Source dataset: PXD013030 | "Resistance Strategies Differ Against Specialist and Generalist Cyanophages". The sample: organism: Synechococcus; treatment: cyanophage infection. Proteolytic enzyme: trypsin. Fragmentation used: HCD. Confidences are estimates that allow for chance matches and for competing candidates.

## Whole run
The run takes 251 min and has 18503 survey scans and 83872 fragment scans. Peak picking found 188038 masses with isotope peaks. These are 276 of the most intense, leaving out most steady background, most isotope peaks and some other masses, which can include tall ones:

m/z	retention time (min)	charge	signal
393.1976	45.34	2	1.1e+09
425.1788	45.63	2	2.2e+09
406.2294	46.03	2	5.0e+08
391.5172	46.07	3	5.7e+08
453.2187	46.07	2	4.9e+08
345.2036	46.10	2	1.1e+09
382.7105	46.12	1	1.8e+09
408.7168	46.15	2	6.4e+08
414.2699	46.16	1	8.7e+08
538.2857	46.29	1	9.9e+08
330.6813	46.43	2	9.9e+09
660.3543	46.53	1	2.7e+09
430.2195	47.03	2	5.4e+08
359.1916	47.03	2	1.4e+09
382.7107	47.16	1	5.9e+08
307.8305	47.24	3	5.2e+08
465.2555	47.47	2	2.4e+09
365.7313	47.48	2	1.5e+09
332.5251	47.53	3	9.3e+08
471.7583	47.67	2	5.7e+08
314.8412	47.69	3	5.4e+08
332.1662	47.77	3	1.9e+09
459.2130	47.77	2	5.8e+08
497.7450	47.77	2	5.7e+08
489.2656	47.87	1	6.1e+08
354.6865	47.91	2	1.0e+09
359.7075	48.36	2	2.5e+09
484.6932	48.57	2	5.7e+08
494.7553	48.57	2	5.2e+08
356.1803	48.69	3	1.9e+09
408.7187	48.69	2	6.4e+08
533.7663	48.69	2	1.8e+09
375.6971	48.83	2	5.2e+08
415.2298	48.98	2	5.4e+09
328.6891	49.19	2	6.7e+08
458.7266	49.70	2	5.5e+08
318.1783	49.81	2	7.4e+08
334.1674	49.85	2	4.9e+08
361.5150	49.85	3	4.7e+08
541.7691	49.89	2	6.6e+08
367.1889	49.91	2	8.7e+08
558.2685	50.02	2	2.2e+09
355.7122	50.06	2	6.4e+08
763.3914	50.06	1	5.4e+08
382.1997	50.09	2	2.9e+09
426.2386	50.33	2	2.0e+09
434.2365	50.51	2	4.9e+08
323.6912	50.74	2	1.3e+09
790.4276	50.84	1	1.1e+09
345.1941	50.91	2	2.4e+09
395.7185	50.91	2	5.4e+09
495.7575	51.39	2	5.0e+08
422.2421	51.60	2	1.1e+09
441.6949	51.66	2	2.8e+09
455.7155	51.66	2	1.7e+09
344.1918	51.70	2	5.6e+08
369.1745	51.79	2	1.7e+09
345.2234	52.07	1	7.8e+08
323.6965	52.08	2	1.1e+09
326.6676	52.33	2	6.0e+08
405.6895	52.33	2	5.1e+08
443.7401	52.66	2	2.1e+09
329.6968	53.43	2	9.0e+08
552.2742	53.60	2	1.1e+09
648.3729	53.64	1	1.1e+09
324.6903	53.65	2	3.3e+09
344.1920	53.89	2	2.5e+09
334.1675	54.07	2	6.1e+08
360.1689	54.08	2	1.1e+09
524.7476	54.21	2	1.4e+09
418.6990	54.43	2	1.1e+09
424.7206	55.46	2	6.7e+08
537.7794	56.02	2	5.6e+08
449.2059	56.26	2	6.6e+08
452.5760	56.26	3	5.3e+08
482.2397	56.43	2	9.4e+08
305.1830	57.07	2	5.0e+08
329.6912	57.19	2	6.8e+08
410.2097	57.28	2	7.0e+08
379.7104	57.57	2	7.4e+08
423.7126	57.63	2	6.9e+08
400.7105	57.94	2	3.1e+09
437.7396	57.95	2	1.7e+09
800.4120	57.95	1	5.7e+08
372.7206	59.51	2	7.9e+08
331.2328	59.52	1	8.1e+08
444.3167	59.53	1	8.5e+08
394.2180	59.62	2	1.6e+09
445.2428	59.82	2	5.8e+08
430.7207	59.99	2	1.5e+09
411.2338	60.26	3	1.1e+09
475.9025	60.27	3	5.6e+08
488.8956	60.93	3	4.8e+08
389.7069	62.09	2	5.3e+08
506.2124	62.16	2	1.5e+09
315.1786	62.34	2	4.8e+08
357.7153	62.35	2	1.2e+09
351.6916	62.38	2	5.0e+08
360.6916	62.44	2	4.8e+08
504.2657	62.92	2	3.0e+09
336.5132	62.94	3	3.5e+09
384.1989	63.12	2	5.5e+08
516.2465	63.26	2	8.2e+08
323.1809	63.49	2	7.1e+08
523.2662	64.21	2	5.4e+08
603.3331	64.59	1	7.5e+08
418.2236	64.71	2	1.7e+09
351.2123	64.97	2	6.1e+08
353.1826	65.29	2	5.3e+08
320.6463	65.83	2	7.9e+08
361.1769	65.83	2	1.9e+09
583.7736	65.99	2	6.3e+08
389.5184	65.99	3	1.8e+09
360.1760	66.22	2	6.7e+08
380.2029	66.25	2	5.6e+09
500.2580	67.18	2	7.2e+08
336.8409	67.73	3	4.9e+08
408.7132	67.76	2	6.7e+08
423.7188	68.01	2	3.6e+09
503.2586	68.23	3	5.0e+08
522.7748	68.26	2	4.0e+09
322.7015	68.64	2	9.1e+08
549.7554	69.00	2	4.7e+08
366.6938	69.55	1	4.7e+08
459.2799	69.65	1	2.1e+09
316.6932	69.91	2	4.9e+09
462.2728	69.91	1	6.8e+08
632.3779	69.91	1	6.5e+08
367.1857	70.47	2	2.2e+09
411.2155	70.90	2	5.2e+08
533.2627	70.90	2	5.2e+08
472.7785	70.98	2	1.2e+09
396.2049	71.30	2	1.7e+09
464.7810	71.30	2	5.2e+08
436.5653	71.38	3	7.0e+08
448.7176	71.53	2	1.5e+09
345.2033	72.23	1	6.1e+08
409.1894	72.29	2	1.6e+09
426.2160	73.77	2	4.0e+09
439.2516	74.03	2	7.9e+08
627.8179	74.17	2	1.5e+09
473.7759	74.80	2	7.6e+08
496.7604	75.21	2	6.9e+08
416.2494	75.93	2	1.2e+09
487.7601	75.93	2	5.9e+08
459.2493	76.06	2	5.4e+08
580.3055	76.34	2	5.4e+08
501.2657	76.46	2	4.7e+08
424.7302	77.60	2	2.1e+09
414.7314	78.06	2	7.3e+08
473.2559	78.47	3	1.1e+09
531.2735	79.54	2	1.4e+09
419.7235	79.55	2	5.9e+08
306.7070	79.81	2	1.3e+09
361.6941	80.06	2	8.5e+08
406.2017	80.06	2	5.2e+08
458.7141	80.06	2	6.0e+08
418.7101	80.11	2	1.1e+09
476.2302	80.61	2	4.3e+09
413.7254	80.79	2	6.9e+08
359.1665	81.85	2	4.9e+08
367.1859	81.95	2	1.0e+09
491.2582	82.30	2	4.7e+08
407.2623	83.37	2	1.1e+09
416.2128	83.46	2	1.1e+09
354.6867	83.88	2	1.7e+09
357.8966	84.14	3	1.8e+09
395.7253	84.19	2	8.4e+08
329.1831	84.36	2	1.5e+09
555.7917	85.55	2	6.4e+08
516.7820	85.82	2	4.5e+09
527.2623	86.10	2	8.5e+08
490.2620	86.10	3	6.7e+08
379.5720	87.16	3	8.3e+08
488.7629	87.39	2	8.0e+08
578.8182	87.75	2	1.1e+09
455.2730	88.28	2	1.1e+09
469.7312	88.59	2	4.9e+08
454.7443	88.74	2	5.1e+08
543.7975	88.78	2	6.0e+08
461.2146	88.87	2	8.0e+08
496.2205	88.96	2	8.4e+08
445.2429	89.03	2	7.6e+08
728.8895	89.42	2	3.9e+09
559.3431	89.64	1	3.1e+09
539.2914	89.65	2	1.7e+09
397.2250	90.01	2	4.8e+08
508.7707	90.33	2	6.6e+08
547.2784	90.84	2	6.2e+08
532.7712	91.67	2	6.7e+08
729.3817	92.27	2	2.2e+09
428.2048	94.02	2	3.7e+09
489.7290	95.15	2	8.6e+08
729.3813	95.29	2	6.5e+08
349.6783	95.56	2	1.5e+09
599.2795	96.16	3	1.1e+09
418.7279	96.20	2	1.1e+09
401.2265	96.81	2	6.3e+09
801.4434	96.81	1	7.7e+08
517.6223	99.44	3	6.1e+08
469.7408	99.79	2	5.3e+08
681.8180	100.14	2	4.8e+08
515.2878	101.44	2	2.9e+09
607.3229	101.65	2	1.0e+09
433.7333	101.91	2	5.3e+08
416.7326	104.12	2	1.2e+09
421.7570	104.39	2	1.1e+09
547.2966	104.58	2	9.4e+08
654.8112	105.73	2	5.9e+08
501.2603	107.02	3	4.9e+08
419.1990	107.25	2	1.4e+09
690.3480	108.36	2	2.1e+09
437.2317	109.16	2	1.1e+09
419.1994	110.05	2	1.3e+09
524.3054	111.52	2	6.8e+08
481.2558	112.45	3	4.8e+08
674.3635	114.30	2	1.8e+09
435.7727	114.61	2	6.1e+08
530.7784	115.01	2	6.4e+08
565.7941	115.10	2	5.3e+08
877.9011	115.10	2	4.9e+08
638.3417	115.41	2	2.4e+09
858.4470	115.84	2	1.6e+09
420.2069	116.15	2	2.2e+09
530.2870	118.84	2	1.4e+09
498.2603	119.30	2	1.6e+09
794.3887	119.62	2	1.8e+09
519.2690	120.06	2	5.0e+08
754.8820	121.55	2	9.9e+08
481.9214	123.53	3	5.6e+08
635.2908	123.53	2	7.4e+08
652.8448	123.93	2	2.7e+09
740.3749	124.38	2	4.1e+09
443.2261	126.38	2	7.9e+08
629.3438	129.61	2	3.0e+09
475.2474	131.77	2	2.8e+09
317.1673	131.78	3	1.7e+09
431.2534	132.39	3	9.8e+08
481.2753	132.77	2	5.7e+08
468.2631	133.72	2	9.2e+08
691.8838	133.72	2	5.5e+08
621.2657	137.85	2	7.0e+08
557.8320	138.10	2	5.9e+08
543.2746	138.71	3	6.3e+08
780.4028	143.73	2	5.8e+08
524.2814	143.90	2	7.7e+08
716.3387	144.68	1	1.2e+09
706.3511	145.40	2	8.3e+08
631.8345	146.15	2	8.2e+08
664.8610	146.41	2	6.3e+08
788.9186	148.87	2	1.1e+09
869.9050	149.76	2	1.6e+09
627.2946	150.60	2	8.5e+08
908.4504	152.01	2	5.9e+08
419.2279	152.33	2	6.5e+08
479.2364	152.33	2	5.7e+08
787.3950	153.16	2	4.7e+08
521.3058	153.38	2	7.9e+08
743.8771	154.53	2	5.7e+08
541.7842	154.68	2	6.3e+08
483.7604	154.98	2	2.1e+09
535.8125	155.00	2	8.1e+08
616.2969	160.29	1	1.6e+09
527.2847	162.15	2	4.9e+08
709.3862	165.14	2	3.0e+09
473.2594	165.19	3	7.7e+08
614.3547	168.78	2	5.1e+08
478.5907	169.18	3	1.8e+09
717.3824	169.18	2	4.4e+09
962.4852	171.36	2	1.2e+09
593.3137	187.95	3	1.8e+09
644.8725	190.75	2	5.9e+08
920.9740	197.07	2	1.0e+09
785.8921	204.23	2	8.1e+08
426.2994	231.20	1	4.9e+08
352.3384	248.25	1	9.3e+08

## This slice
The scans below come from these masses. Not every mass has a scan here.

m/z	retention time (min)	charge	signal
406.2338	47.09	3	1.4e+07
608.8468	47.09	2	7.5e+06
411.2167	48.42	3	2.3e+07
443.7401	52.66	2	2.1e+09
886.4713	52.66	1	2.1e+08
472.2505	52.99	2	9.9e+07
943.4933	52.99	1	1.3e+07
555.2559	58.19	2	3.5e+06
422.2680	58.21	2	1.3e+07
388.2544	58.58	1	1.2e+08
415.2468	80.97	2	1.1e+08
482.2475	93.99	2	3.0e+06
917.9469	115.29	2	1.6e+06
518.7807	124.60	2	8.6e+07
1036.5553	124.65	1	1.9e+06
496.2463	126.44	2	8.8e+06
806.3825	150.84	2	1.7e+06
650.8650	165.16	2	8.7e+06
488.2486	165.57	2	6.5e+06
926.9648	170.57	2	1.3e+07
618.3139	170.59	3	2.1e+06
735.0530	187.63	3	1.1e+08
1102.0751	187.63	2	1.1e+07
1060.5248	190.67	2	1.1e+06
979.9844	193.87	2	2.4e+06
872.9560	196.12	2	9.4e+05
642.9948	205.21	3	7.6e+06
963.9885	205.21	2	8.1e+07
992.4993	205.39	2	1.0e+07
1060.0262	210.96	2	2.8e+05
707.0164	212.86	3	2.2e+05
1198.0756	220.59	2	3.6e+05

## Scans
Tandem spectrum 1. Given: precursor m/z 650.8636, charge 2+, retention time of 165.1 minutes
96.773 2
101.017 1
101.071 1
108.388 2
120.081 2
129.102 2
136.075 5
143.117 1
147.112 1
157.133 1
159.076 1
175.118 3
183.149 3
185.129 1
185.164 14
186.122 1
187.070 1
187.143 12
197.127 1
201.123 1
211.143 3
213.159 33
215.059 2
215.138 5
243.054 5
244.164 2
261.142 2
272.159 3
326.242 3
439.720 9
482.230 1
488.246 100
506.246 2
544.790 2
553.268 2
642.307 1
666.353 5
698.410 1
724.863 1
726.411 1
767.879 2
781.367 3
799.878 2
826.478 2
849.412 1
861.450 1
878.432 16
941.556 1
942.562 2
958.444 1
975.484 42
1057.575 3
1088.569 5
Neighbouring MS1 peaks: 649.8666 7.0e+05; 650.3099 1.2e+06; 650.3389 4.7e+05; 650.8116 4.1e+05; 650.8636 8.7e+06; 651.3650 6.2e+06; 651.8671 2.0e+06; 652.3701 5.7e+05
Peak identities:
y1 +R	175.118
y4 +YGS	482.230
y5 +A	553.268
y6 +L	666.353
y8 +PD	878.432
y8++	439.720
y9 +P	975.484
y9++	488.246
y10 +I	1088.569
y10++	544.790
b2 +LV	213.159
b3 +I	326.242
a2	185.164
int. LA-CO	157.133
int. IP-CO	183.149
int. LA	185.129
int. IP	211.143
immonium Y	136.075
Peptide call: LVIPPDLAYGSR
Match probability: 99%
Runners-up: none

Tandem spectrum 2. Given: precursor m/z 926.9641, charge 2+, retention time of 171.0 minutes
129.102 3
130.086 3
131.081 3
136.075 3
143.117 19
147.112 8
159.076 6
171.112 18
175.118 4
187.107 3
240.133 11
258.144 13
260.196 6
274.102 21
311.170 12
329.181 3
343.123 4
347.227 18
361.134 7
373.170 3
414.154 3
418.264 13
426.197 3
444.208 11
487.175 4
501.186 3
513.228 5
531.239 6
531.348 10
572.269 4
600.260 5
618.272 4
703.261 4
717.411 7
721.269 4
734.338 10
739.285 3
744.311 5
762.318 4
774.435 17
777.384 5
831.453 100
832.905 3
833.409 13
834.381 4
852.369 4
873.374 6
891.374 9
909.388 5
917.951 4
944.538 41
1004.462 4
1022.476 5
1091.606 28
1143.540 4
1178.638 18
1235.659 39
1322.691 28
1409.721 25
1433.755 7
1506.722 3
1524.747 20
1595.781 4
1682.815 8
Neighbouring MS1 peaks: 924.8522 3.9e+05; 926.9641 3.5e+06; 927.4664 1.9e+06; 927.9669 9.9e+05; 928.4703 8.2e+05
Peak identities:
y1 +K	147.112
y2 +L	260.196
y3 +S	347.227
y4 +A	418.264
y5 +L	531.348
y7 +GE	717.411
y8 +G	774.435
y9 +G	831.453
y10 +I	944.538
y11 +F	1091.606
y12 +S	1178.638
y13 +G	1235.659
y14 +S	1322.691
y15 +S	1409.721
y16 +D	1524.747
y17 +A	1595.781
y18 +S	1682.815
b2 +AV	171.112
b3 +S	258.144
b4 +A	329.181
b5 +D	444.208
b6 +S	531.239
b7 +S	618.272
b9 +GS	762.318
b10 +F	909.388
b11 +I	1022.476
y1-H2O	129.102
y1-NH3	130.086
y18-H2O++	832.905
b3-H2O	240.133
b4-H2O	311.170
b5-H2O	426.197
b6-H2O	513.228
b7-H2O	600.260
b9-H2O	744.311
b10-H2O	891.374
b11-H2O	1004.462
a2	143.117
parent-H2O++	917.951
int. SA-CO	131.081
int. SA	159.076
int. VS	187.107
int. SAD	274.102
int. SADS	361.134
int. VSAD	373.170
Peptide call: AVSADSSGSFIGGGELASLK
Match probability: 99%
Runners-up: none

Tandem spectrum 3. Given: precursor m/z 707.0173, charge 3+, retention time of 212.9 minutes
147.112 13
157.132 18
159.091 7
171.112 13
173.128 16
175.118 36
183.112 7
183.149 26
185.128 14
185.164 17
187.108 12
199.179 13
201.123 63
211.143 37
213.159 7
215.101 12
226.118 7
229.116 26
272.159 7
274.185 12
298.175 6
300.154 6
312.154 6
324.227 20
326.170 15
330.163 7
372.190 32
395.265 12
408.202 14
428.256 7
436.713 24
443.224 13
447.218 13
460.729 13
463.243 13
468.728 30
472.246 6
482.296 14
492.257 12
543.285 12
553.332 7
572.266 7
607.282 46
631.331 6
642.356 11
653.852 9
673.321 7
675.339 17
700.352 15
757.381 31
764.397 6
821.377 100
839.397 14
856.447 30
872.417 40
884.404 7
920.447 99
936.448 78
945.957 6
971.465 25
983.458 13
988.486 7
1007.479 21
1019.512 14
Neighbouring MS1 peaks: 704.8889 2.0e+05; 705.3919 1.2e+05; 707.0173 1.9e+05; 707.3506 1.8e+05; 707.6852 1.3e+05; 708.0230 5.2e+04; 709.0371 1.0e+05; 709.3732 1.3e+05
Peak identities:
y1 +R	175.118
y2 +V	274.185
y4 +M[Oxidation]A	492.257
y5 +D	607.282
y7 +DV	821.377
y8 +V	920.447
y8++	460.729
y9 +V	1019.512
y18++	945.957
b2 +DI	229.116
b3 +P	326.170
y4-CH4SO	428.256
y5-CH4SO	543.285
y6-CH4SO	642.356
y7-CH4SO	757.381
y8-CH4SO	856.447
a2	201.123
a3	298.175
int. IAS	272.159
int. IPI	324.227
int. PIIA	395.265
int. PIIAS	482.296
int. PIIASA	553.332
Peptide call: DIPIIASAM[Oxidation]DGVVDVDM[Oxidation]AVR
Match probability: 90%
Runners-up: none

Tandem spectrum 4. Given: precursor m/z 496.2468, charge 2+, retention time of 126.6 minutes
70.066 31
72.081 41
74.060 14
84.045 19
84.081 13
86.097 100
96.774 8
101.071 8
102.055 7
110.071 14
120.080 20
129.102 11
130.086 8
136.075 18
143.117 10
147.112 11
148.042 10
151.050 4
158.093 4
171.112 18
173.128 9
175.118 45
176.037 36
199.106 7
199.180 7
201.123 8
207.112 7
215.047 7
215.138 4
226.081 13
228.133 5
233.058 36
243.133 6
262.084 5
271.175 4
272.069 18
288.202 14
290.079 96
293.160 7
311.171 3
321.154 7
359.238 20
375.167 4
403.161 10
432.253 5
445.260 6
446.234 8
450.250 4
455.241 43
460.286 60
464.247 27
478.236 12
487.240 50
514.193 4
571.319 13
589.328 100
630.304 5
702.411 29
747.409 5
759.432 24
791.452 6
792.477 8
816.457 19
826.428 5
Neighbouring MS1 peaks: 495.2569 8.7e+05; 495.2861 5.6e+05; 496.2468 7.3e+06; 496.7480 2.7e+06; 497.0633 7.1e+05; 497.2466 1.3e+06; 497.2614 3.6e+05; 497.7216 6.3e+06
Peak identities:
y1 +R	175.118
y2 +I	288.202
y3 +A	359.238
y4 +T	460.286
y5 +E	589.328
y6 +L	702.411
y7 +G	759.432
y8 +G	816.457
b1 +[Formyl]-M[Oxidation]	176.037
b2 +G	233.058
b3 +G	290.079
b4 +L	403.161
y1-NH3	158.093
y2-NH3	271.175
y5-H2O	571.319
b2-H2O	215.047
b3-CH4SO	226.081
b3-H2O	272.069
b5-H2O	514.193
a1	148.042
a3	262.084
a4	375.167
parent-CH4SO++	464.247
parent-H2O++	487.240
int. GL-CO	143.117
int. GL	171.112
int. LE-CO	215.138
int. GGL	228.133
int. LE	243.133
immonium T	74.060
immonium E-H2O	84.045
immonium L/I	86.097
immonium E	102.055
Peptide call: [Formyl]-M[Oxidation]GGLETAIR
Match probability: 90%
Runners-up: none

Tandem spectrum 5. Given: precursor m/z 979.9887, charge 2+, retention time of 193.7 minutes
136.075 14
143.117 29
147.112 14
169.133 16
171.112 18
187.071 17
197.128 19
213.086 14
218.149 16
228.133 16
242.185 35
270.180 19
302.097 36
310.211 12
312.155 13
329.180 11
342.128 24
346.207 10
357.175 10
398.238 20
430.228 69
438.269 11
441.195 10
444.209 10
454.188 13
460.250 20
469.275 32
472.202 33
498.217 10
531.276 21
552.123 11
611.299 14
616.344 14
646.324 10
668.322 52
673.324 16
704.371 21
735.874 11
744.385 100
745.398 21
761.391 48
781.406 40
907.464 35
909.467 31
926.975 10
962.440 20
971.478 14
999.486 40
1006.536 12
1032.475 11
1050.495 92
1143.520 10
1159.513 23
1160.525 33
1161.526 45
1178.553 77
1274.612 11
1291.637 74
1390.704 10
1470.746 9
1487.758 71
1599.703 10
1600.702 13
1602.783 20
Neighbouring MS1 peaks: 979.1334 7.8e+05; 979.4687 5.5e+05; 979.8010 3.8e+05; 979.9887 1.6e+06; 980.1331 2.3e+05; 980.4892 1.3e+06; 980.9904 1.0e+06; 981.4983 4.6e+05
Peak identities:
y1 +K	147.112
y2 +A	218.149
y3 +Q	346.207
y4 +N	460.250
y6 +PF	704.371
y7 +G	761.391
y9 +AW[Dioxidation]	1050.495
y10 +Q	1178.553
y11 +L	1291.637
y11++	646.324
y12 +V	1390.704
y13 +P	1487.758
y13++	744.385
y14 +D	1602.783
b2 +GI	171.112
b3 +G	228.133
b4 +E	357.175
b5 +D	472.202
b7 +PV	668.322
b8 +L	781.406
b9 +Q	909.467
y3-NH3	329.180
y8-NH3	962.440
y10-NH3	1161.526
y11-NH3	1274.612
y13-NH3++	735.874
b5-H2O	454.188
a2	143.117
a5	444.209
int. PV-CO	169.133
int. GE	187.071
int. PV	197.128
int. DP	213.086
int. GED	302.097
int. PVL	310.211
int. DPV	312.155
int. EDP	342.128
int. PVLQ	438.269
int. EDPV	441.195
Peptide call: GIGEDPVLQAW[Dioxidation]GPFNQAK
Match probability: 90%
Runners-up: none

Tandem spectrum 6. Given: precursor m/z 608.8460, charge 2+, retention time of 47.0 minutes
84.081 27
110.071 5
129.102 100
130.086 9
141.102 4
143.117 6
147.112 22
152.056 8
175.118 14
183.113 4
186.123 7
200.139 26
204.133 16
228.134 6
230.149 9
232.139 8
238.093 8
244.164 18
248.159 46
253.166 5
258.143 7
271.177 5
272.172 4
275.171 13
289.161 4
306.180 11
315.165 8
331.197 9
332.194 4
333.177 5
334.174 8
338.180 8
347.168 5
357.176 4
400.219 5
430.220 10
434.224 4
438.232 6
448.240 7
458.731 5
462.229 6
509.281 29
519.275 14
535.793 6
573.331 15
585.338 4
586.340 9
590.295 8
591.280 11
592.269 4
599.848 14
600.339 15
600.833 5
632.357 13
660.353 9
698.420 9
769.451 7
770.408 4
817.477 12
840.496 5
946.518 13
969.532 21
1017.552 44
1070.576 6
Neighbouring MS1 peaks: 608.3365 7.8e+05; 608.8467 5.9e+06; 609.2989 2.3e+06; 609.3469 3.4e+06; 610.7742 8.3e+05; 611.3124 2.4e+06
Peak identities:
y1 +K	147.112
y2 +T	248.159
y4 +AE	448.240
y5 +A	519.275
y6 +I	632.357
y7 +K[Carbamidomethyl]	817.477
y8 +E	946.518
y9 +A	1017.552
y9++	509.281
y10++ +K	573.331
b2 +AK	200.139
b3 +A	271.177
b4 +E	400.219
b5 +K[Carbamidomethyl]	585.338
b6 +I	698.420
b7 +A	769.451
b8 +A	840.496
b9 +E	969.532
b10 +T	1070.576
b10++	535.793
y1-H2O	129.102
y1-NH3	130.086
y2-H2O	230.149
b2-NH3	183.113
b3-H2O	253.166
parent-H2O++	599.848
parent-NH3++	600.339
int. EK[Carbamidomethyl]	315.165
immonium K-NH3	84.081
Peptide call: AKAEK[Carbamidomethyl]IAAETK
Match probability: 90%
Runners-up: none

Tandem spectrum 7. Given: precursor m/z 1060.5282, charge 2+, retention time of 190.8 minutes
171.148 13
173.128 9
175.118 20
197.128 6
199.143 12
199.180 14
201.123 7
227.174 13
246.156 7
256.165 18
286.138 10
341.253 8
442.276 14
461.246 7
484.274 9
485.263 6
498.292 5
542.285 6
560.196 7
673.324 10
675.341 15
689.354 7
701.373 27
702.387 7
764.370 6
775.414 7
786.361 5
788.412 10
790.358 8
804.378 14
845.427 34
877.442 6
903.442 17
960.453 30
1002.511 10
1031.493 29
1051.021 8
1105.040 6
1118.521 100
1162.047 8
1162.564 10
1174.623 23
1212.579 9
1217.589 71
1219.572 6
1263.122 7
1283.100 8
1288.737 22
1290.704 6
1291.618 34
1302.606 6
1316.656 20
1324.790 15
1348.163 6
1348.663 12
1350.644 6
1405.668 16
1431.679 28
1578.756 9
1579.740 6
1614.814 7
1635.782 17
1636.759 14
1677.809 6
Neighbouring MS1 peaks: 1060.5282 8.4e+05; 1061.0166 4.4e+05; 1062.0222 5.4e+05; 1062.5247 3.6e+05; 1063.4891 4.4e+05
Peak identities:
y1 +R	175.118
y2 +A	246.156
y6	701.373
y7 +S	788.412
y8 +G	845.427
y9 +D	960.453
y10 +A	1031.493
y11 +S	1118.521
y12 +V	1217.589
y13 +V	1316.656
y14 +D	1431.679
y15 +F	1578.756
y16 +G	1635.782
b2 +LL	227.174
b4 +EE	485.263
b5 +G	542.285
b6 +F	689.354
b7 +D	804.378
b8 +V	903.442
b9 +V	1002.511
b7-H2O	786.361
a2	199.180
int. VV-CO	171.148
int. VV	199.143
Peptide call: LLEEGFDVVSADGSPNMLAR
Match probability: 90%
Runners-up: none

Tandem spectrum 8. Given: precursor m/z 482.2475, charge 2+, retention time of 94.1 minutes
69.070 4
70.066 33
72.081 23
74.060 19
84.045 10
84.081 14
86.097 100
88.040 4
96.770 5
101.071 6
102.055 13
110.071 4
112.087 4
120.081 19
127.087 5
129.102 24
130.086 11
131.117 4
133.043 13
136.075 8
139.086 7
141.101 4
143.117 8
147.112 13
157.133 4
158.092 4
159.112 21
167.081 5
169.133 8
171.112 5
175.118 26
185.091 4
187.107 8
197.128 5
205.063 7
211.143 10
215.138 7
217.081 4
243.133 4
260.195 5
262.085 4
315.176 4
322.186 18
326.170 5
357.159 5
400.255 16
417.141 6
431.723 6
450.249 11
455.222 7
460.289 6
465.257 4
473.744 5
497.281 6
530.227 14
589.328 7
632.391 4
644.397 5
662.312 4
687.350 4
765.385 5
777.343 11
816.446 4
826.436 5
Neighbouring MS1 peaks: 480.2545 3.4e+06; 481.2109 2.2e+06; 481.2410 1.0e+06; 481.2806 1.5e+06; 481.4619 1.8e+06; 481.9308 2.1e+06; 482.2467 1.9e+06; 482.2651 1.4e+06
Compared with scan 4, the neutral mass is about 28.00 Da lighter. The peaks in common include scan 4's y1, y4, y5 and y8. Moved by the same mass: scan 4's b2 to 205.063, b3 to 262.085.
Peak identities:
y1 +R	175.118
y4 +TAI	460.289
y5 +E	589.328
y8 +GGL	816.446
b2 +M[Oxidation]G	205.063
b3 +G	262.085
y1-NH3	158.092
b4-H2O	357.159
parent-CH4SO++	450.249
immonium T	74.060
immonium E-H2O	84.045
immonium L/I	86.097
immonium E	102.055
immonium R-NH3	112.087
Peptide call: M[Oxidation]GGLETAIR
Match probability: 99%
Runners-up: none

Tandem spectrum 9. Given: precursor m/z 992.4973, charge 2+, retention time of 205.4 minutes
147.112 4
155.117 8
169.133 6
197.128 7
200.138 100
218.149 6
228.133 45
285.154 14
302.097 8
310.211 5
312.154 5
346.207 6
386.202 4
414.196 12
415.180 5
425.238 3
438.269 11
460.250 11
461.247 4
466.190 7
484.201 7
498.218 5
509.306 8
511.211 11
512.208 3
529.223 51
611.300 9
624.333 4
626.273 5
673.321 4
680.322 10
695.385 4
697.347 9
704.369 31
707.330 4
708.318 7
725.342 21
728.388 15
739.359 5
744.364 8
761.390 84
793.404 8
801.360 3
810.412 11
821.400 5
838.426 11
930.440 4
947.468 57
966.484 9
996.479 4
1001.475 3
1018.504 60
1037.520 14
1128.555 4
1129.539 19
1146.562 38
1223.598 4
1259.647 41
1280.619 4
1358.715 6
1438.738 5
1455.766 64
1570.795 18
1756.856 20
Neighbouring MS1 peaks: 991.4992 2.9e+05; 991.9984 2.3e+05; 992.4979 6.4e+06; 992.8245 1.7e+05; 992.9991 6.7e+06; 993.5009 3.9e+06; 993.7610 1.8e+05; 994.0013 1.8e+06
Peak identities:
y1 +K	147.112
y2 +A	218.149
y3 +Q	346.207
y4 +N	460.250
y6 +PF	704.369
y7 +G	761.390
y8 +W	947.468
y9 +A	1018.504
y10 +Q	1146.562
y11 +L	1259.647
y12 +V	1358.715
y13 +P	1455.766
y13++	728.388
y14 +D	1570.795
y16 +GE	1756.856
b2 +[Carbamidomethyl]-GI	228.133
b3 +G	285.154
b4 +E	414.196
b5 +D	529.223
b6 +P	626.273
b7 +V	725.342
b8 +L	838.426
b9 +Q	966.484
b10 +A	1037.520
b11 +W	1223.598
b12 +G	1280.619
y7-NH3	744.364
y8-NH3	930.440
y9-NH3	1001.475
y10-NH3	1129.539
y13-NH3	1438.738
b5-H2O	511.211
b7-H2O	707.330
a2	200.138
a4	386.202
a7	697.347
int. PV-CO	169.133
int. PV	197.128
int. GED	302.097
int. PVL	310.211
int. DPV	312.154
int. IGED	415.180
int. DPVL	425.238
int. PVLQ	438.269
int. PVLQA	509.306
int. PVLQAW	695.385
Peptide call: [Carbamidomethyl]-GIGEDPVLQAWGPFNQAK
Match probability: 45%
Runners-up: none

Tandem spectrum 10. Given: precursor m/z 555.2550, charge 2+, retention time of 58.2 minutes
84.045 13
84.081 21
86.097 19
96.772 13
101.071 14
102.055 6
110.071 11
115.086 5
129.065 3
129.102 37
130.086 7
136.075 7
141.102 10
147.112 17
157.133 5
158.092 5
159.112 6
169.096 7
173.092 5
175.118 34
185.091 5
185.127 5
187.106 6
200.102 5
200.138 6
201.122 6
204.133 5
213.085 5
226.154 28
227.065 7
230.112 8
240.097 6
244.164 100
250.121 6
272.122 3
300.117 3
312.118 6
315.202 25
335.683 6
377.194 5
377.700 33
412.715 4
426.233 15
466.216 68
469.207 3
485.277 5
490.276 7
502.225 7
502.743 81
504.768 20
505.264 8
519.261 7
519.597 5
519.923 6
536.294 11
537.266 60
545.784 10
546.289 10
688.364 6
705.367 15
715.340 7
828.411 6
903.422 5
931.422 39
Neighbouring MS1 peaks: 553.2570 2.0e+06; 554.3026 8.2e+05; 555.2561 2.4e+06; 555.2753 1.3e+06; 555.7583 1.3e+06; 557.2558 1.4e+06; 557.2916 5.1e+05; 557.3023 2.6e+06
Peak identities: none made
Peptide call: none found

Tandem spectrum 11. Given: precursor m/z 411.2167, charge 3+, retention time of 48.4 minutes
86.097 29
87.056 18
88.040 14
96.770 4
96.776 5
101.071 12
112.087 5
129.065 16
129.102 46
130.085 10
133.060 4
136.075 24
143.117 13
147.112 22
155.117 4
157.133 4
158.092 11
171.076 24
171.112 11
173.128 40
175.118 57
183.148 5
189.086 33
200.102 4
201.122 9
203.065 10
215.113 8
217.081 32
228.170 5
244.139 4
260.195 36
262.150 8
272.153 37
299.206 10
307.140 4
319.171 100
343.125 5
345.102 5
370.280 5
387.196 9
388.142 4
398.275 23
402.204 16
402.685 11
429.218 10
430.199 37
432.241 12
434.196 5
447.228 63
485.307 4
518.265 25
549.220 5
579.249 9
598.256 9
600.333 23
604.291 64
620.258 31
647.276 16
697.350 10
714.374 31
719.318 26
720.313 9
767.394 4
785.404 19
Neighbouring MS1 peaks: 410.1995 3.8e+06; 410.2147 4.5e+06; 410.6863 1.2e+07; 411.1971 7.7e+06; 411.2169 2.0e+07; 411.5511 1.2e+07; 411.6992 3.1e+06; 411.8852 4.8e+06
Peak identities:
y1 +R	175.118
y2 +S	262.150
y3 +G	319.171
y4 +Q	447.228
y5 +A	518.265
b2 +KV	228.170
b3 +A	299.206
b4 +V	398.275
b5 +S	485.307
b6 +D	600.333
b7 +N	714.374
y1-NH3	158.092
y2-H2O	244.139
y4-H2O	429.218
y4-NH3	430.199
y4-H2O++	215.113
b7-NH3	697.350
b8-H2O	767.394
a4	370.280
int. SDNA	388.142
immonium N	87.056
immonium D	88.040
immonium Q	101.071
immonium R-NH3	112.087
Peptide call: KVAVSDNAQGSR
Match probability: 99%
Runners-up: none

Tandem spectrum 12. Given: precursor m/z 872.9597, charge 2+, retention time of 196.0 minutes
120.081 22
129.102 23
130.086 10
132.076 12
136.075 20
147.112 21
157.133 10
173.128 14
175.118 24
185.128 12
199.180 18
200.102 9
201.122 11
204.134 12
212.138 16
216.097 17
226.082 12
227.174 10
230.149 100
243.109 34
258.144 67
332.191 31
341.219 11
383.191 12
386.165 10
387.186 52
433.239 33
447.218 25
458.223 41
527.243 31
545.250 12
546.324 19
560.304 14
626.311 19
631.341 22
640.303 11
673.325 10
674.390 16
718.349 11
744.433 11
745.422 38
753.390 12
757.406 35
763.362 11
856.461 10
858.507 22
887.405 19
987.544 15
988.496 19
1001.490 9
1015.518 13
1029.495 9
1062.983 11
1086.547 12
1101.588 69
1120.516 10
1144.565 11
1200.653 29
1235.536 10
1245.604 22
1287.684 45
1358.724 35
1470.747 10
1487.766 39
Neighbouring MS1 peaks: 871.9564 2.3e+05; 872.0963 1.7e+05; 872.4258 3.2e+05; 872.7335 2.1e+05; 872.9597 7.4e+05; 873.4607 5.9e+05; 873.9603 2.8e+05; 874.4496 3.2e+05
Peak identities:
y1 +K	147.112
y3 +GQ	332.191
y4 +T	433.239
y5 +I	546.324
y7 +AQ	745.422
y8 +L	858.507
y9 +E	987.544
y10 +N	1101.588
y11 +V	1200.653
y12 +S	1287.684
y13 +A	1358.724
y14 +E	1487.766
b2 +[Carbamidomethyl]-SL	258.144
b3 +E	387.186
b4 +A	458.223
b5 +S	545.250
b8 +VNE	887.405
b14	1470.747
y1-H2O	129.102
y1-NH3	130.086
b5-H2O	527.243
b6-H2O	626.311
a2	230.149
int. LA-CO	157.133
int. LA	185.128
int. AQ	200.102
Peptide call: [Carbamidomethyl]-SLEASVNELAQITGQK
Match probability: 60%
Runners-up: none

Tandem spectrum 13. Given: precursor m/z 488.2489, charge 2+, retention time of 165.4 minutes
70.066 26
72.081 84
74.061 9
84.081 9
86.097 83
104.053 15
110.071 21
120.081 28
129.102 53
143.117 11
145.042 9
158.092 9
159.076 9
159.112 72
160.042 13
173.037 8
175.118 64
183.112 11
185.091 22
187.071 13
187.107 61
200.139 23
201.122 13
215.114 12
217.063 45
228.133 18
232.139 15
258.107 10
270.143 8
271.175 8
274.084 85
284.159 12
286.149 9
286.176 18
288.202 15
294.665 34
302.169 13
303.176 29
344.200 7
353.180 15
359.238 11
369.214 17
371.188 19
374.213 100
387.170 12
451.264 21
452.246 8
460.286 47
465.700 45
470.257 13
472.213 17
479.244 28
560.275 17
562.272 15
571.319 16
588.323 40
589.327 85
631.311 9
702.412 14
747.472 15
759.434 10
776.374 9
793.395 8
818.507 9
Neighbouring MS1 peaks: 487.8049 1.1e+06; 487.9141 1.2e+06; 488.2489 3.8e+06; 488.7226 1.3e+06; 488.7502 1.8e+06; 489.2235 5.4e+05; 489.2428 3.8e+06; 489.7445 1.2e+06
Against scan 4, this peptide measures about 16.00 Da lighter. Shared peaks include scan 4's y1, y2, y3, y4, y5, y6 and y7. Shifted by that mass: that scan's b1 to 160.042, b2 to 217.063, b3 to 274.084, b4 to 387.170.
Peak identities:
y1 +R	175.118
y2 +I	288.202
y3 +A	359.238
y4 +T	460.286
y5 +E	589.327
y6 +L	702.412
y7 +G	759.434
b1 +[Formyl]-M	160.042
b2 +G	217.063
b3 +G	274.084
b4 +L	387.170
y1-NH3	158.092
y2-NH3	271.175
y5-H2O	571.319
parent-H2O++	479.244
int. GGL	228.133
int. TAI	286.176
immonium T	74.061
immonium L/I	86.097
immonium M	104.053
Peptide call: [Formyl]-MGGLETAIR
Match probability: 90%
Runners-up: none

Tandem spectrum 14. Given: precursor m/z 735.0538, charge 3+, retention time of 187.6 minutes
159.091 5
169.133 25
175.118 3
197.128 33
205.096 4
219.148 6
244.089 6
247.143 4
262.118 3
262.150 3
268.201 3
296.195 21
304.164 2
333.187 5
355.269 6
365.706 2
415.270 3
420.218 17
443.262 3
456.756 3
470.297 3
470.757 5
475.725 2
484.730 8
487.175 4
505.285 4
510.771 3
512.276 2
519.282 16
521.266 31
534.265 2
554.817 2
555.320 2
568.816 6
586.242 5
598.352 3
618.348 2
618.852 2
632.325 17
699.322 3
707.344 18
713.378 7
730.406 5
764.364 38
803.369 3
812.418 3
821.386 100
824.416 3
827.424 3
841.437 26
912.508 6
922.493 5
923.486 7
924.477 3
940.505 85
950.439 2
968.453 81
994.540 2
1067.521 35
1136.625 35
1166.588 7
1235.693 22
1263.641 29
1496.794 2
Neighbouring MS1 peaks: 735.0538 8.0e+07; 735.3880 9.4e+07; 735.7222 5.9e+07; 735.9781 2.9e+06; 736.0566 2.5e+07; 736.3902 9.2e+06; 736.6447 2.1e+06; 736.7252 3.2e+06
Peak identities:
y1 +R	175.118
y2 +S	262.150
y3 +A	333.187
y4 +S	420.218
y5 +T	521.266
y6 +W	707.344
y7 +G	764.364
y8 +G	821.386
y9 +F	968.453
y9++	484.730
y10 +V	1067.521
y10++	534.265
y11 +V	1166.588
y12 +P	1263.641
y12++	632.325
b3 +KLI	355.269
b4 +D	470.297
b5 +Q	598.352
b6 +D	713.378
b7 +Q	841.437
b8 +V	940.505
b8++	470.757
b9++ +P	519.282
b10 +V	1136.625
b10++	568.816
b11 +V	1235.693
b11++	618.348
b14 +FGG	1496.794
y8-H2O	803.369
y9-H2O	950.439
y9-H2O++	475.725
b3-H2O++	169.133
b7-NH3	824.416
b8-H2O	922.493
b8-NH3	923.486
b9-NH3++	510.771
a8	912.508
int. VP	197.128
int. FG	205.096
int. VF-CO	219.148
int. DQ	244.089
int. VF	247.143
int. FGG	262.118
int. VPV	296.195
int. VFG	304.164
int. PVVF	443.262
int. DQDQ	487.175
immonium W	159.091
b11++ M+1	618.852
Peptide call: KLIDQDQVPVVFGGWTSASR
Match probability: 99%
Runners-up: none

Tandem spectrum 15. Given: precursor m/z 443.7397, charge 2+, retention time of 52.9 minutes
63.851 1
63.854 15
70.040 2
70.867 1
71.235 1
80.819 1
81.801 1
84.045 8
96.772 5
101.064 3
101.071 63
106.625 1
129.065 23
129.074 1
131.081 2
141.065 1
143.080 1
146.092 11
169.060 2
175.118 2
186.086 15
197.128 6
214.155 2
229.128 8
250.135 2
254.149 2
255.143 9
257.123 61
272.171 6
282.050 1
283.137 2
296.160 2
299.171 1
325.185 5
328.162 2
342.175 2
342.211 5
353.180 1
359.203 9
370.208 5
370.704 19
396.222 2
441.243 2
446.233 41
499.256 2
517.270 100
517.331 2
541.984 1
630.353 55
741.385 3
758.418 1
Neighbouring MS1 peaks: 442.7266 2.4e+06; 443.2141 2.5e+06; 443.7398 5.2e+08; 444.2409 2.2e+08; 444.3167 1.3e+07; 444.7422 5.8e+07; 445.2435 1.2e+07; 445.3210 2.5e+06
Peak identities:
y1 +R	175.118
y2 +P	272.171
y3 +S	359.203
y4 +S	446.233
y5 +A	517.270
y6 +I	630.353
y7 +Q	758.418
b2 +AG	129.065
b3 +Q	257.123
b4 +I	370.208
b5 +A	441.243
y2-NH3	255.143
y3-NH3	342.175
y5-H2O	499.256
y5-H2O++	250.135
y7-NH3	741.385
y7-H2O++	370.704
b4-NH3	353.180
a2	101.071
a3	229.128
a4	342.211
int. GQ	186.086
int. GQI	299.171
immonium Q-NH3	84.045
Peptide call: AGQIASSPR
Match probability: 99%
Runners-up: none

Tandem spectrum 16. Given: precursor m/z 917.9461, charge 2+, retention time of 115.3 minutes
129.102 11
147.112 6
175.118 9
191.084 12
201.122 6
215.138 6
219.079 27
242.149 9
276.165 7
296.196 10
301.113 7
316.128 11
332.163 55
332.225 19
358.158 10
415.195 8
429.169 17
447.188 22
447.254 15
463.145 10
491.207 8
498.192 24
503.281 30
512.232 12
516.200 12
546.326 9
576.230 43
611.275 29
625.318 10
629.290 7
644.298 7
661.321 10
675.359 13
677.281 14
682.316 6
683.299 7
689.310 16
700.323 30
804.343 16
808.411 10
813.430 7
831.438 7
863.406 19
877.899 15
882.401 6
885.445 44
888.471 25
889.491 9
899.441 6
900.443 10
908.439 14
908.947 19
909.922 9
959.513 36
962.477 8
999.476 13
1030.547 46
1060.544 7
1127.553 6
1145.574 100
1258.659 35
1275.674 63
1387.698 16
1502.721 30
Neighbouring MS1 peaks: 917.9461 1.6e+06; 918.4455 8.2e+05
Peak identities: none made
Peptide call: unassigned

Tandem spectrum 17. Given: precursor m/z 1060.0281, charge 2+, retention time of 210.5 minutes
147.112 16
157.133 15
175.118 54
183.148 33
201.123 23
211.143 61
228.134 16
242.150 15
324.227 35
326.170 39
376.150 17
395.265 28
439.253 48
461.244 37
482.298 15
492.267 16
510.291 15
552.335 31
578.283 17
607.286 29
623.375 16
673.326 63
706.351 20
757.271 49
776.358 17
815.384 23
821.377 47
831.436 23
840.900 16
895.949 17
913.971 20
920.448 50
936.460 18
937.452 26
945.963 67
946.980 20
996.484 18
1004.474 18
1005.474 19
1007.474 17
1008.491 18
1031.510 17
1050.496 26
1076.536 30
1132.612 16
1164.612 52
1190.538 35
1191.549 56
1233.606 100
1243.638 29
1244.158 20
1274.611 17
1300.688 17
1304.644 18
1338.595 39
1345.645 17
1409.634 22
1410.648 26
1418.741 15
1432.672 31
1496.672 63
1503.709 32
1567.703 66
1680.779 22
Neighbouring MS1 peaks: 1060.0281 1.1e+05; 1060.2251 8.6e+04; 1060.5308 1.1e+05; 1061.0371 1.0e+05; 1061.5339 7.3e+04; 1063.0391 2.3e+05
The same neutral mass as scan 3, in a different charge state, but 2 min earlier. The peaks in common include scan 3's b3, y1, y5, y7, y8 and y18++.
Peak identities:
y1 +R	175.118
y5	607.286
y6 +V	706.351
y7 +D	821.377
y8 +V	920.448
y10 +GV	1076.536
y11 +D	1191.549
y12 +M[Oxidation]	1338.595
y13 +A	1409.634
y14 +S	1496.672
y15 +A	1567.703
y16 +I	1680.779
y16++	840.900
y18++ +PI	945.963
b3 +DIP	326.170
b4 +I	439.253
b5 +I	552.335
b6 +A	623.375
y14-CH4SO	1432.672
y15-CH4SO	1503.709
y18-CH4SO++	913.971
y18-NH3++	937.452
a2	201.123
int. IP-CO	183.148
int. IP	211.143
int. IPI	324.227
int. PIIA	395.265
int. PIIAS	482.298
y13 M+1	1410.648
Peptide call: DIPIIASAM[Oxidation]DGVVDVDM[Oxidation]AVR
Match probability: 90%
Runners-up: none

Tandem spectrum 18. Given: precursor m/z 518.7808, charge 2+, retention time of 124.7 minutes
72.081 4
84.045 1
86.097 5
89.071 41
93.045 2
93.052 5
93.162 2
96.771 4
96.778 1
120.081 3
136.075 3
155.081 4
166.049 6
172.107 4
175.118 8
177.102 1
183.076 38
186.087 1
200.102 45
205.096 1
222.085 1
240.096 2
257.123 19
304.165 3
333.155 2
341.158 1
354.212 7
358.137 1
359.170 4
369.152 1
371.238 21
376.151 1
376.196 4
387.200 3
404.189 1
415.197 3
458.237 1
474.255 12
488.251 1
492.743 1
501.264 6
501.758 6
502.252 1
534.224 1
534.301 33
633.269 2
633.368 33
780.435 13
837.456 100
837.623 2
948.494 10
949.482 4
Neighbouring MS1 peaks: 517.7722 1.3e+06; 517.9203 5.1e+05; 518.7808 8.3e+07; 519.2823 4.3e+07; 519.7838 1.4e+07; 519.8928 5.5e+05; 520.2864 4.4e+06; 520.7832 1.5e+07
Peak identities:
y1 +R	175.118
y3 +PV	371.238
y4 +Y	534.301
y5 +V	633.368
y6 +F	780.435
y7 +G	837.456
b2 +AQ	200.102
b3 +G	257.123
b4 +F	404.189
y3-NH3	354.212
y8-NH3	948.494
b2-NH3	183.076
b3-NH3	240.096
a2	172.107
a4	376.196
int. GF-CO	177.102
int. QG	186.087
int. GF	205.096
int. GFV	304.165
int. QGF	333.155
immonium V	72.081
immonium Q-NH3	84.045
immonium F	120.081
immonium Y	136.075
Peptide call: AQGFVYPVR
Match probability: 99%
Runners-up: none

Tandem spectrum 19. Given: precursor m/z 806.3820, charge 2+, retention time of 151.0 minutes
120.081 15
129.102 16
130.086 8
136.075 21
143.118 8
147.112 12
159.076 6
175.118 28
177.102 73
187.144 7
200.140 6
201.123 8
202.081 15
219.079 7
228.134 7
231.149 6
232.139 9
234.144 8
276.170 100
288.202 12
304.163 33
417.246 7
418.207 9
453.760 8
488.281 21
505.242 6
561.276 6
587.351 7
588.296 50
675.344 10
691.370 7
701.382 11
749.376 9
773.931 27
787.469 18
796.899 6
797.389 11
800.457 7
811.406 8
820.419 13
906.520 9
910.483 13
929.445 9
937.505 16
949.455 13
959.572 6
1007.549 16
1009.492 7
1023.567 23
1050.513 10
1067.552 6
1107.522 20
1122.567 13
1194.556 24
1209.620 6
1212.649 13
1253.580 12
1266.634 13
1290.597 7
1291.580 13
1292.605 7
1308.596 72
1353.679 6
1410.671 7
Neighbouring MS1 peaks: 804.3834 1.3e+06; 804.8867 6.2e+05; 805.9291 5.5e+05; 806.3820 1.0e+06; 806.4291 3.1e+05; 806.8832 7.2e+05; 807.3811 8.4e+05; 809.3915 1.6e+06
Peak identities:
y1 +R	175.118
y2 +L	288.202
y6	749.376
y7 +A	820.419
y8 +E	949.455
y9 +T	1050.513
y10 +G	1107.522
y11 +S	1194.556
y12 +N	1308.596
b2 +[Carbamidomethyl]-FV	304.163
b3 +N	418.207
b4 +S	505.242
y12-H2O	1290.597
y12-NH3	1291.580
a1	177.102
a2	276.170
int. GT	159.076
int. NS	202.081
immonium F	120.081
Peptide call: [Carbamidomethyl]-FVNSGTEAC[Carbamidomethyl]MAVLR
Match probability: 60%
Runners-up: none

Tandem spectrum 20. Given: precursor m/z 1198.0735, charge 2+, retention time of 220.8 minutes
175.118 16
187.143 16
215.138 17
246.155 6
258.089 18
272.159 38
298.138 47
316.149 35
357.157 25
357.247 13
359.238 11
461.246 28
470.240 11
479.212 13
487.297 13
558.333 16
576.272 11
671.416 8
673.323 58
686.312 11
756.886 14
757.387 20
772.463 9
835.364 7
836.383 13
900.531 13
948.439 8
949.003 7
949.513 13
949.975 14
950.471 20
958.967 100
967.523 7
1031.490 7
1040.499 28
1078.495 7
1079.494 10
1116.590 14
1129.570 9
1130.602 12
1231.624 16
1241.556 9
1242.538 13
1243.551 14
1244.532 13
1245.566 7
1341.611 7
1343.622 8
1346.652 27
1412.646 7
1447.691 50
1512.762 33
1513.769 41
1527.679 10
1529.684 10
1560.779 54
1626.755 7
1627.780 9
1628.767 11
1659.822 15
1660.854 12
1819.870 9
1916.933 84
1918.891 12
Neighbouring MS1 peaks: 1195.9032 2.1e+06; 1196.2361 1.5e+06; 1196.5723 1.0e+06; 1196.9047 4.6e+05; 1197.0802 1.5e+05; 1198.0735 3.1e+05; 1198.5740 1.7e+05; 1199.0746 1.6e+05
Peak identities:
y1 +R	175.118
y2 +A	246.155
y3 +L	359.238
y4 +Q	487.297
y5 +A	558.333
y6 +L	671.416
y7 +T	772.463
y8 +Q	900.531
y10 +TD	1116.590
y11 +D	1231.624
y12 +D	1346.652
y13 +T	1447.691
y14 +L	1560.779
y16 +C[Carbamidomethyl]V	1819.870
y17 +P	1916.933
y17++	958.967
y18++ +Y	1040.499
b3 +DSL	316.149
b4 +Y	479.212
b7 +PC[Carbamidomethyl]V	835.364
b8 +L	948.439
b3-H2O	298.138
b9-H2O	1031.490
int. LT-CO	187.143
int. LT	215.138
int. PC[Carbamidomethyl]	258.089
int. PC[Carbamidomethyl]V	357.157
int. PC[Carbamidomethyl]VL	470.240
int. PC[Carbamidomethyl]VLTD	686.312
Peptide call: DSLYPC[Carbamidomethyl]VLTDDTDQTLAQLAR
Match probability: 99%
Runners-up: none

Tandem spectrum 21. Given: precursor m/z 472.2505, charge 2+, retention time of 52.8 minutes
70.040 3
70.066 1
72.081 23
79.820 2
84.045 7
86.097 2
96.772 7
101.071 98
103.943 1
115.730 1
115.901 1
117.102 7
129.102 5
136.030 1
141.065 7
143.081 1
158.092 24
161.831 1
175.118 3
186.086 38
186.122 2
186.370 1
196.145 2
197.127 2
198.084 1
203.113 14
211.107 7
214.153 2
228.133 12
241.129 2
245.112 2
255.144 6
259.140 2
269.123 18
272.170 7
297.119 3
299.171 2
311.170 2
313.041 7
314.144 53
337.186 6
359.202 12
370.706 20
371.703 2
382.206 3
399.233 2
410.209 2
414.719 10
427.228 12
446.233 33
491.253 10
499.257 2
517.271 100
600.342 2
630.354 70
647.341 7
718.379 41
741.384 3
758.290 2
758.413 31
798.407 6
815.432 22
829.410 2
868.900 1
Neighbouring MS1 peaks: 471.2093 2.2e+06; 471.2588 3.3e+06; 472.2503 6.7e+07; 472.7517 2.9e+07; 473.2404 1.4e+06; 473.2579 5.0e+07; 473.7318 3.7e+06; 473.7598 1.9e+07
Against scan 15, this peptide measures about 57.02 Da heavier. Recurring here: scan 15's y1, y2, y3, y4, y5, y6 and y7. Shifted by that mass: scan 15's b2 to 186.086, b3 to 314.144, b4 to 427.228.
Peak identities:
y1 +R	175.118
y2 +P	272.170
y3 +S	359.202
y4 +S	446.233
y5 +A	517.271
y5++	259.140
y6 +I	630.354
y7 +Q	758.413
y8 +G	815.432
b2 +[Carbamidomethyl]-AG	186.086
b3 +Q	314.144
b4 +I	427.228
y2-NH3	255.144
y5-H2O	499.257
y7-NH3	741.384
y7-H2O++	370.706
y8-NH3	798.407
b3-NH3	297.119
a1	101.071
a2	158.092
a4	399.233
int. GQI	299.171
immonium P	70.066
immonium Q-NH3	84.045
immonium L/I	86.097
Peptide call: [Carbamidomethyl]-AGQIASSPR
Match probability: 85%
Runners-up: none

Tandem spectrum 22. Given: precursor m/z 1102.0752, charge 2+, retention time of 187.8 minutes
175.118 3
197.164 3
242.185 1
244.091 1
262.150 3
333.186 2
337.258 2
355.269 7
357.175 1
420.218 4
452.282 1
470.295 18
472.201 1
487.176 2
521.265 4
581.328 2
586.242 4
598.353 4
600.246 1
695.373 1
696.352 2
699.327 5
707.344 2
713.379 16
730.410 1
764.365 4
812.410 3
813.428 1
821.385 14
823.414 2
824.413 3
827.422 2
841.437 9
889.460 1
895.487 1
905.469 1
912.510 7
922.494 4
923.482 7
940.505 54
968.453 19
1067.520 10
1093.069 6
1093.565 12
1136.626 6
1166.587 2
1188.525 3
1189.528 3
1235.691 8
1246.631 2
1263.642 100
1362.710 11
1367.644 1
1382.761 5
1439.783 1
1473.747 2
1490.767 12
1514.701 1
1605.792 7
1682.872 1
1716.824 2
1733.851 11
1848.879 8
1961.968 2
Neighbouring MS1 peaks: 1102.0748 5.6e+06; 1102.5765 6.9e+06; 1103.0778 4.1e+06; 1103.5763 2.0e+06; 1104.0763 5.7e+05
The same neutral mass as scan 14, in a different charge state and at about the same time. Shared peaks include scan 14's y5, y6, y7, y8, y9, y10, y11 and y12.
Peak identities:
y1 +R	175.118
y2 +S	262.150
y3 +A	333.186
y4 +S	420.218
y5 +T	521.265
y6 +W	707.344
y7 +G	764.365
y8 +G	821.385
y9 +F	968.453
y10 +V	1067.520
y11 +V	1166.587
y12 +P	1263.642
y13 +V	1362.710
y14 +Q	1490.767
y15 +D	1605.792
y16 +Q	1733.851
y17 +D	1848.879
y18 +I	1961.968
b2 +KL	242.185
b3 +I	355.269
b4 +D	470.295
b5 +Q	598.353
b6 +D	713.379
b7 +Q	841.437
b8 +V	940.505
b10 +PV	1136.626
b11 +V	1235.691
b12 +F	1382.761
b13 +G	1439.783
b15 +GW	1682.872
y14-NH3	1473.747
y16-NH3	1716.824
b3-H2O	337.258
b4-H2O	452.282
b5-NH3	581.328
b6-H2O	695.373
b6-NH3	696.352
b7-NH3	824.413
b8-H2O	922.494
b8-NH3	923.482
a8	912.510
parent-H2O++	1093.069
parent-NH3++	1093.565
int. DQ	244.091
int. IDQ	357.175
int. IDQD	472.201
int. DQDQ	487.176
Peptide call: KLIDQDQVPVVFGGWTSASR
Match probability: 99%
Runners-up: none

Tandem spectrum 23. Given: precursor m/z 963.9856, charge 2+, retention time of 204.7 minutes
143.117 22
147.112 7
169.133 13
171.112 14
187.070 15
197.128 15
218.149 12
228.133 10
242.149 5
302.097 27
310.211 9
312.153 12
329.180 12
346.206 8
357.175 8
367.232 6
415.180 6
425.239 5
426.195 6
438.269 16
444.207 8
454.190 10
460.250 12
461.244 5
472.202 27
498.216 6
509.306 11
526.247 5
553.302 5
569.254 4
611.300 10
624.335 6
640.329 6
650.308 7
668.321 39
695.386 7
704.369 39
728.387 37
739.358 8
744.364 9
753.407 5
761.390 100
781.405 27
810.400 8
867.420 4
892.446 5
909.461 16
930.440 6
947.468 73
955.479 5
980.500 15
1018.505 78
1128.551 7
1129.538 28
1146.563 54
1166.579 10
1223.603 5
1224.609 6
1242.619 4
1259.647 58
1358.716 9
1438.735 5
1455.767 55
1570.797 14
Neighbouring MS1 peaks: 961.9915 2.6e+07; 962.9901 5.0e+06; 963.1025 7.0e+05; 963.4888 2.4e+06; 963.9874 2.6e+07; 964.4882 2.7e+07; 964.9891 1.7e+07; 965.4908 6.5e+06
Compared with scan 5, this peptide measures about 32.01 Da lighter. The peaks in common include scan 5's b8, b9, y1, y2, y3, y4, y6 and y7. Shifted by that mass: scan 5's y9 to 1018.505, y10 to 1146.563, y11 to 1259.647, y12 to 1358.716, y13 to 1455.767.
Peak identities:
y1 +K	147.112
y2 +A	218.149
y3 +Q	346.206
y4 +N	460.250
y6 +PF	704.369
y7 +G	761.390
y8 +W	947.468
y9 +A	1018.505
y10 +Q	1146.563
y11 +L	1259.647
y12 +V	1358.716
y13 +P	1455.767
y13++	728.387
y14 +D	1570.797
b2 +GI	171.112
b3 +G	228.133
b4 +E	357.175
b5 +D	472.202
b6 +P	569.254
b7 +V	668.321
b8 +L	781.405
b9 +Q	909.461
b10 +A	980.500
b11 +W	1166.579
b12 +G	1223.603
y3-NH3	329.180
y7-NH3	744.364
y8-NH3	930.440
y10-NH3	1129.538
y11-NH3	1242.619
y13-NH3	1438.735
b5-H2O	454.190
b7-H2O	650.308
a2	143.117
a5	444.207
a7	640.329
a8	753.407
parent-NH3++	955.479
int. PV-CO	169.133
int. GE	187.070
int. PV	197.128
int. LQ	242.149
int. GED	302.097
int. PVL	310.211
int. DPV	312.153
int. IGED	415.180
int. DPVL	425.239
int. PVLQ	438.269
int. PVLQA	509.306
int. PVLQAW	695.386
b12 M+1	1224.609
Peptide call: GIGEDPVLQAWGPFNQAK
Match probability: 99%
Runners-up: none

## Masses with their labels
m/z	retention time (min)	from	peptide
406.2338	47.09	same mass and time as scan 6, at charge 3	AKAEK[Carbamidomethyl]IAAETK
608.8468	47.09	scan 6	AKAEK[Carbamidomethyl]IAAETK
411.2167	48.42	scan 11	KVAVSDNAQGSR
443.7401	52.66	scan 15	AGQIASSPR
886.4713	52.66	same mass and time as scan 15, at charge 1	AGQIASSPR
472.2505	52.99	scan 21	[Carbamidomethyl]-AGQIASSPR
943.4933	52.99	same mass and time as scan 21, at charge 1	[Carbamidomethyl]-AGQIASSPR
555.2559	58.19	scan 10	unknown
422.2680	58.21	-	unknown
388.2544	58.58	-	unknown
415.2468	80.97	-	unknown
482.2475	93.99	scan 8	M[Oxidation]GGLETAIR
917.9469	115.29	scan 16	unknown
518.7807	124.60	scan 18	AQGFVYPVR
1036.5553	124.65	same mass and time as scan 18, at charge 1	AQGFVYPVR
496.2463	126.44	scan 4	[Formyl]-M[Oxidation]GGLETAIR
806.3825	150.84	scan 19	[Carbamidomethyl]-FVNSGTEAC[Carbamidomethyl]MAVLR (uncertain)
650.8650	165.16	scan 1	LVIPPDLAYGSR
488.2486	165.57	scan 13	[Formyl]-MGGLETAIR
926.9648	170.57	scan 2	AVSADSSGSFIGGGELASLK
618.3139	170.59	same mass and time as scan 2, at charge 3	AVSADSSGSFIGGGELASLK
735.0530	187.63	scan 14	KLIDQDQVPVVFGGWTSASR
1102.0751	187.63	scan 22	KLIDQDQVPVVFGGWTSASR
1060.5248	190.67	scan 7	LLEEGFDVVSADGSPNMLAR
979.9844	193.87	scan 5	GIGEDPVLQAW[Dioxidation]GPFNQAK
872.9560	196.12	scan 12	[Carbamidomethyl]-SLEASVNELAQITGQK (uncertain)
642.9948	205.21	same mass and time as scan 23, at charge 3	GIGEDPVLQAWGPFNQAK
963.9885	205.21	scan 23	GIGEDPVLQAWGPFNQAK
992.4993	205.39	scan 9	[Carbamidomethyl]-GIGEDPVLQAWGPFNQAK (only a guess)
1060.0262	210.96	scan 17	DIPIIASAM[Oxidation]DGVVDVDM[Oxidation]AVR
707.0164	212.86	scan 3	DIPIIASAM[Oxidation]DGVVDVDM[Oxidation]AVR
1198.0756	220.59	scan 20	DSLYPC[Carbamidomethyl]VLTDDTDQTLAQLAR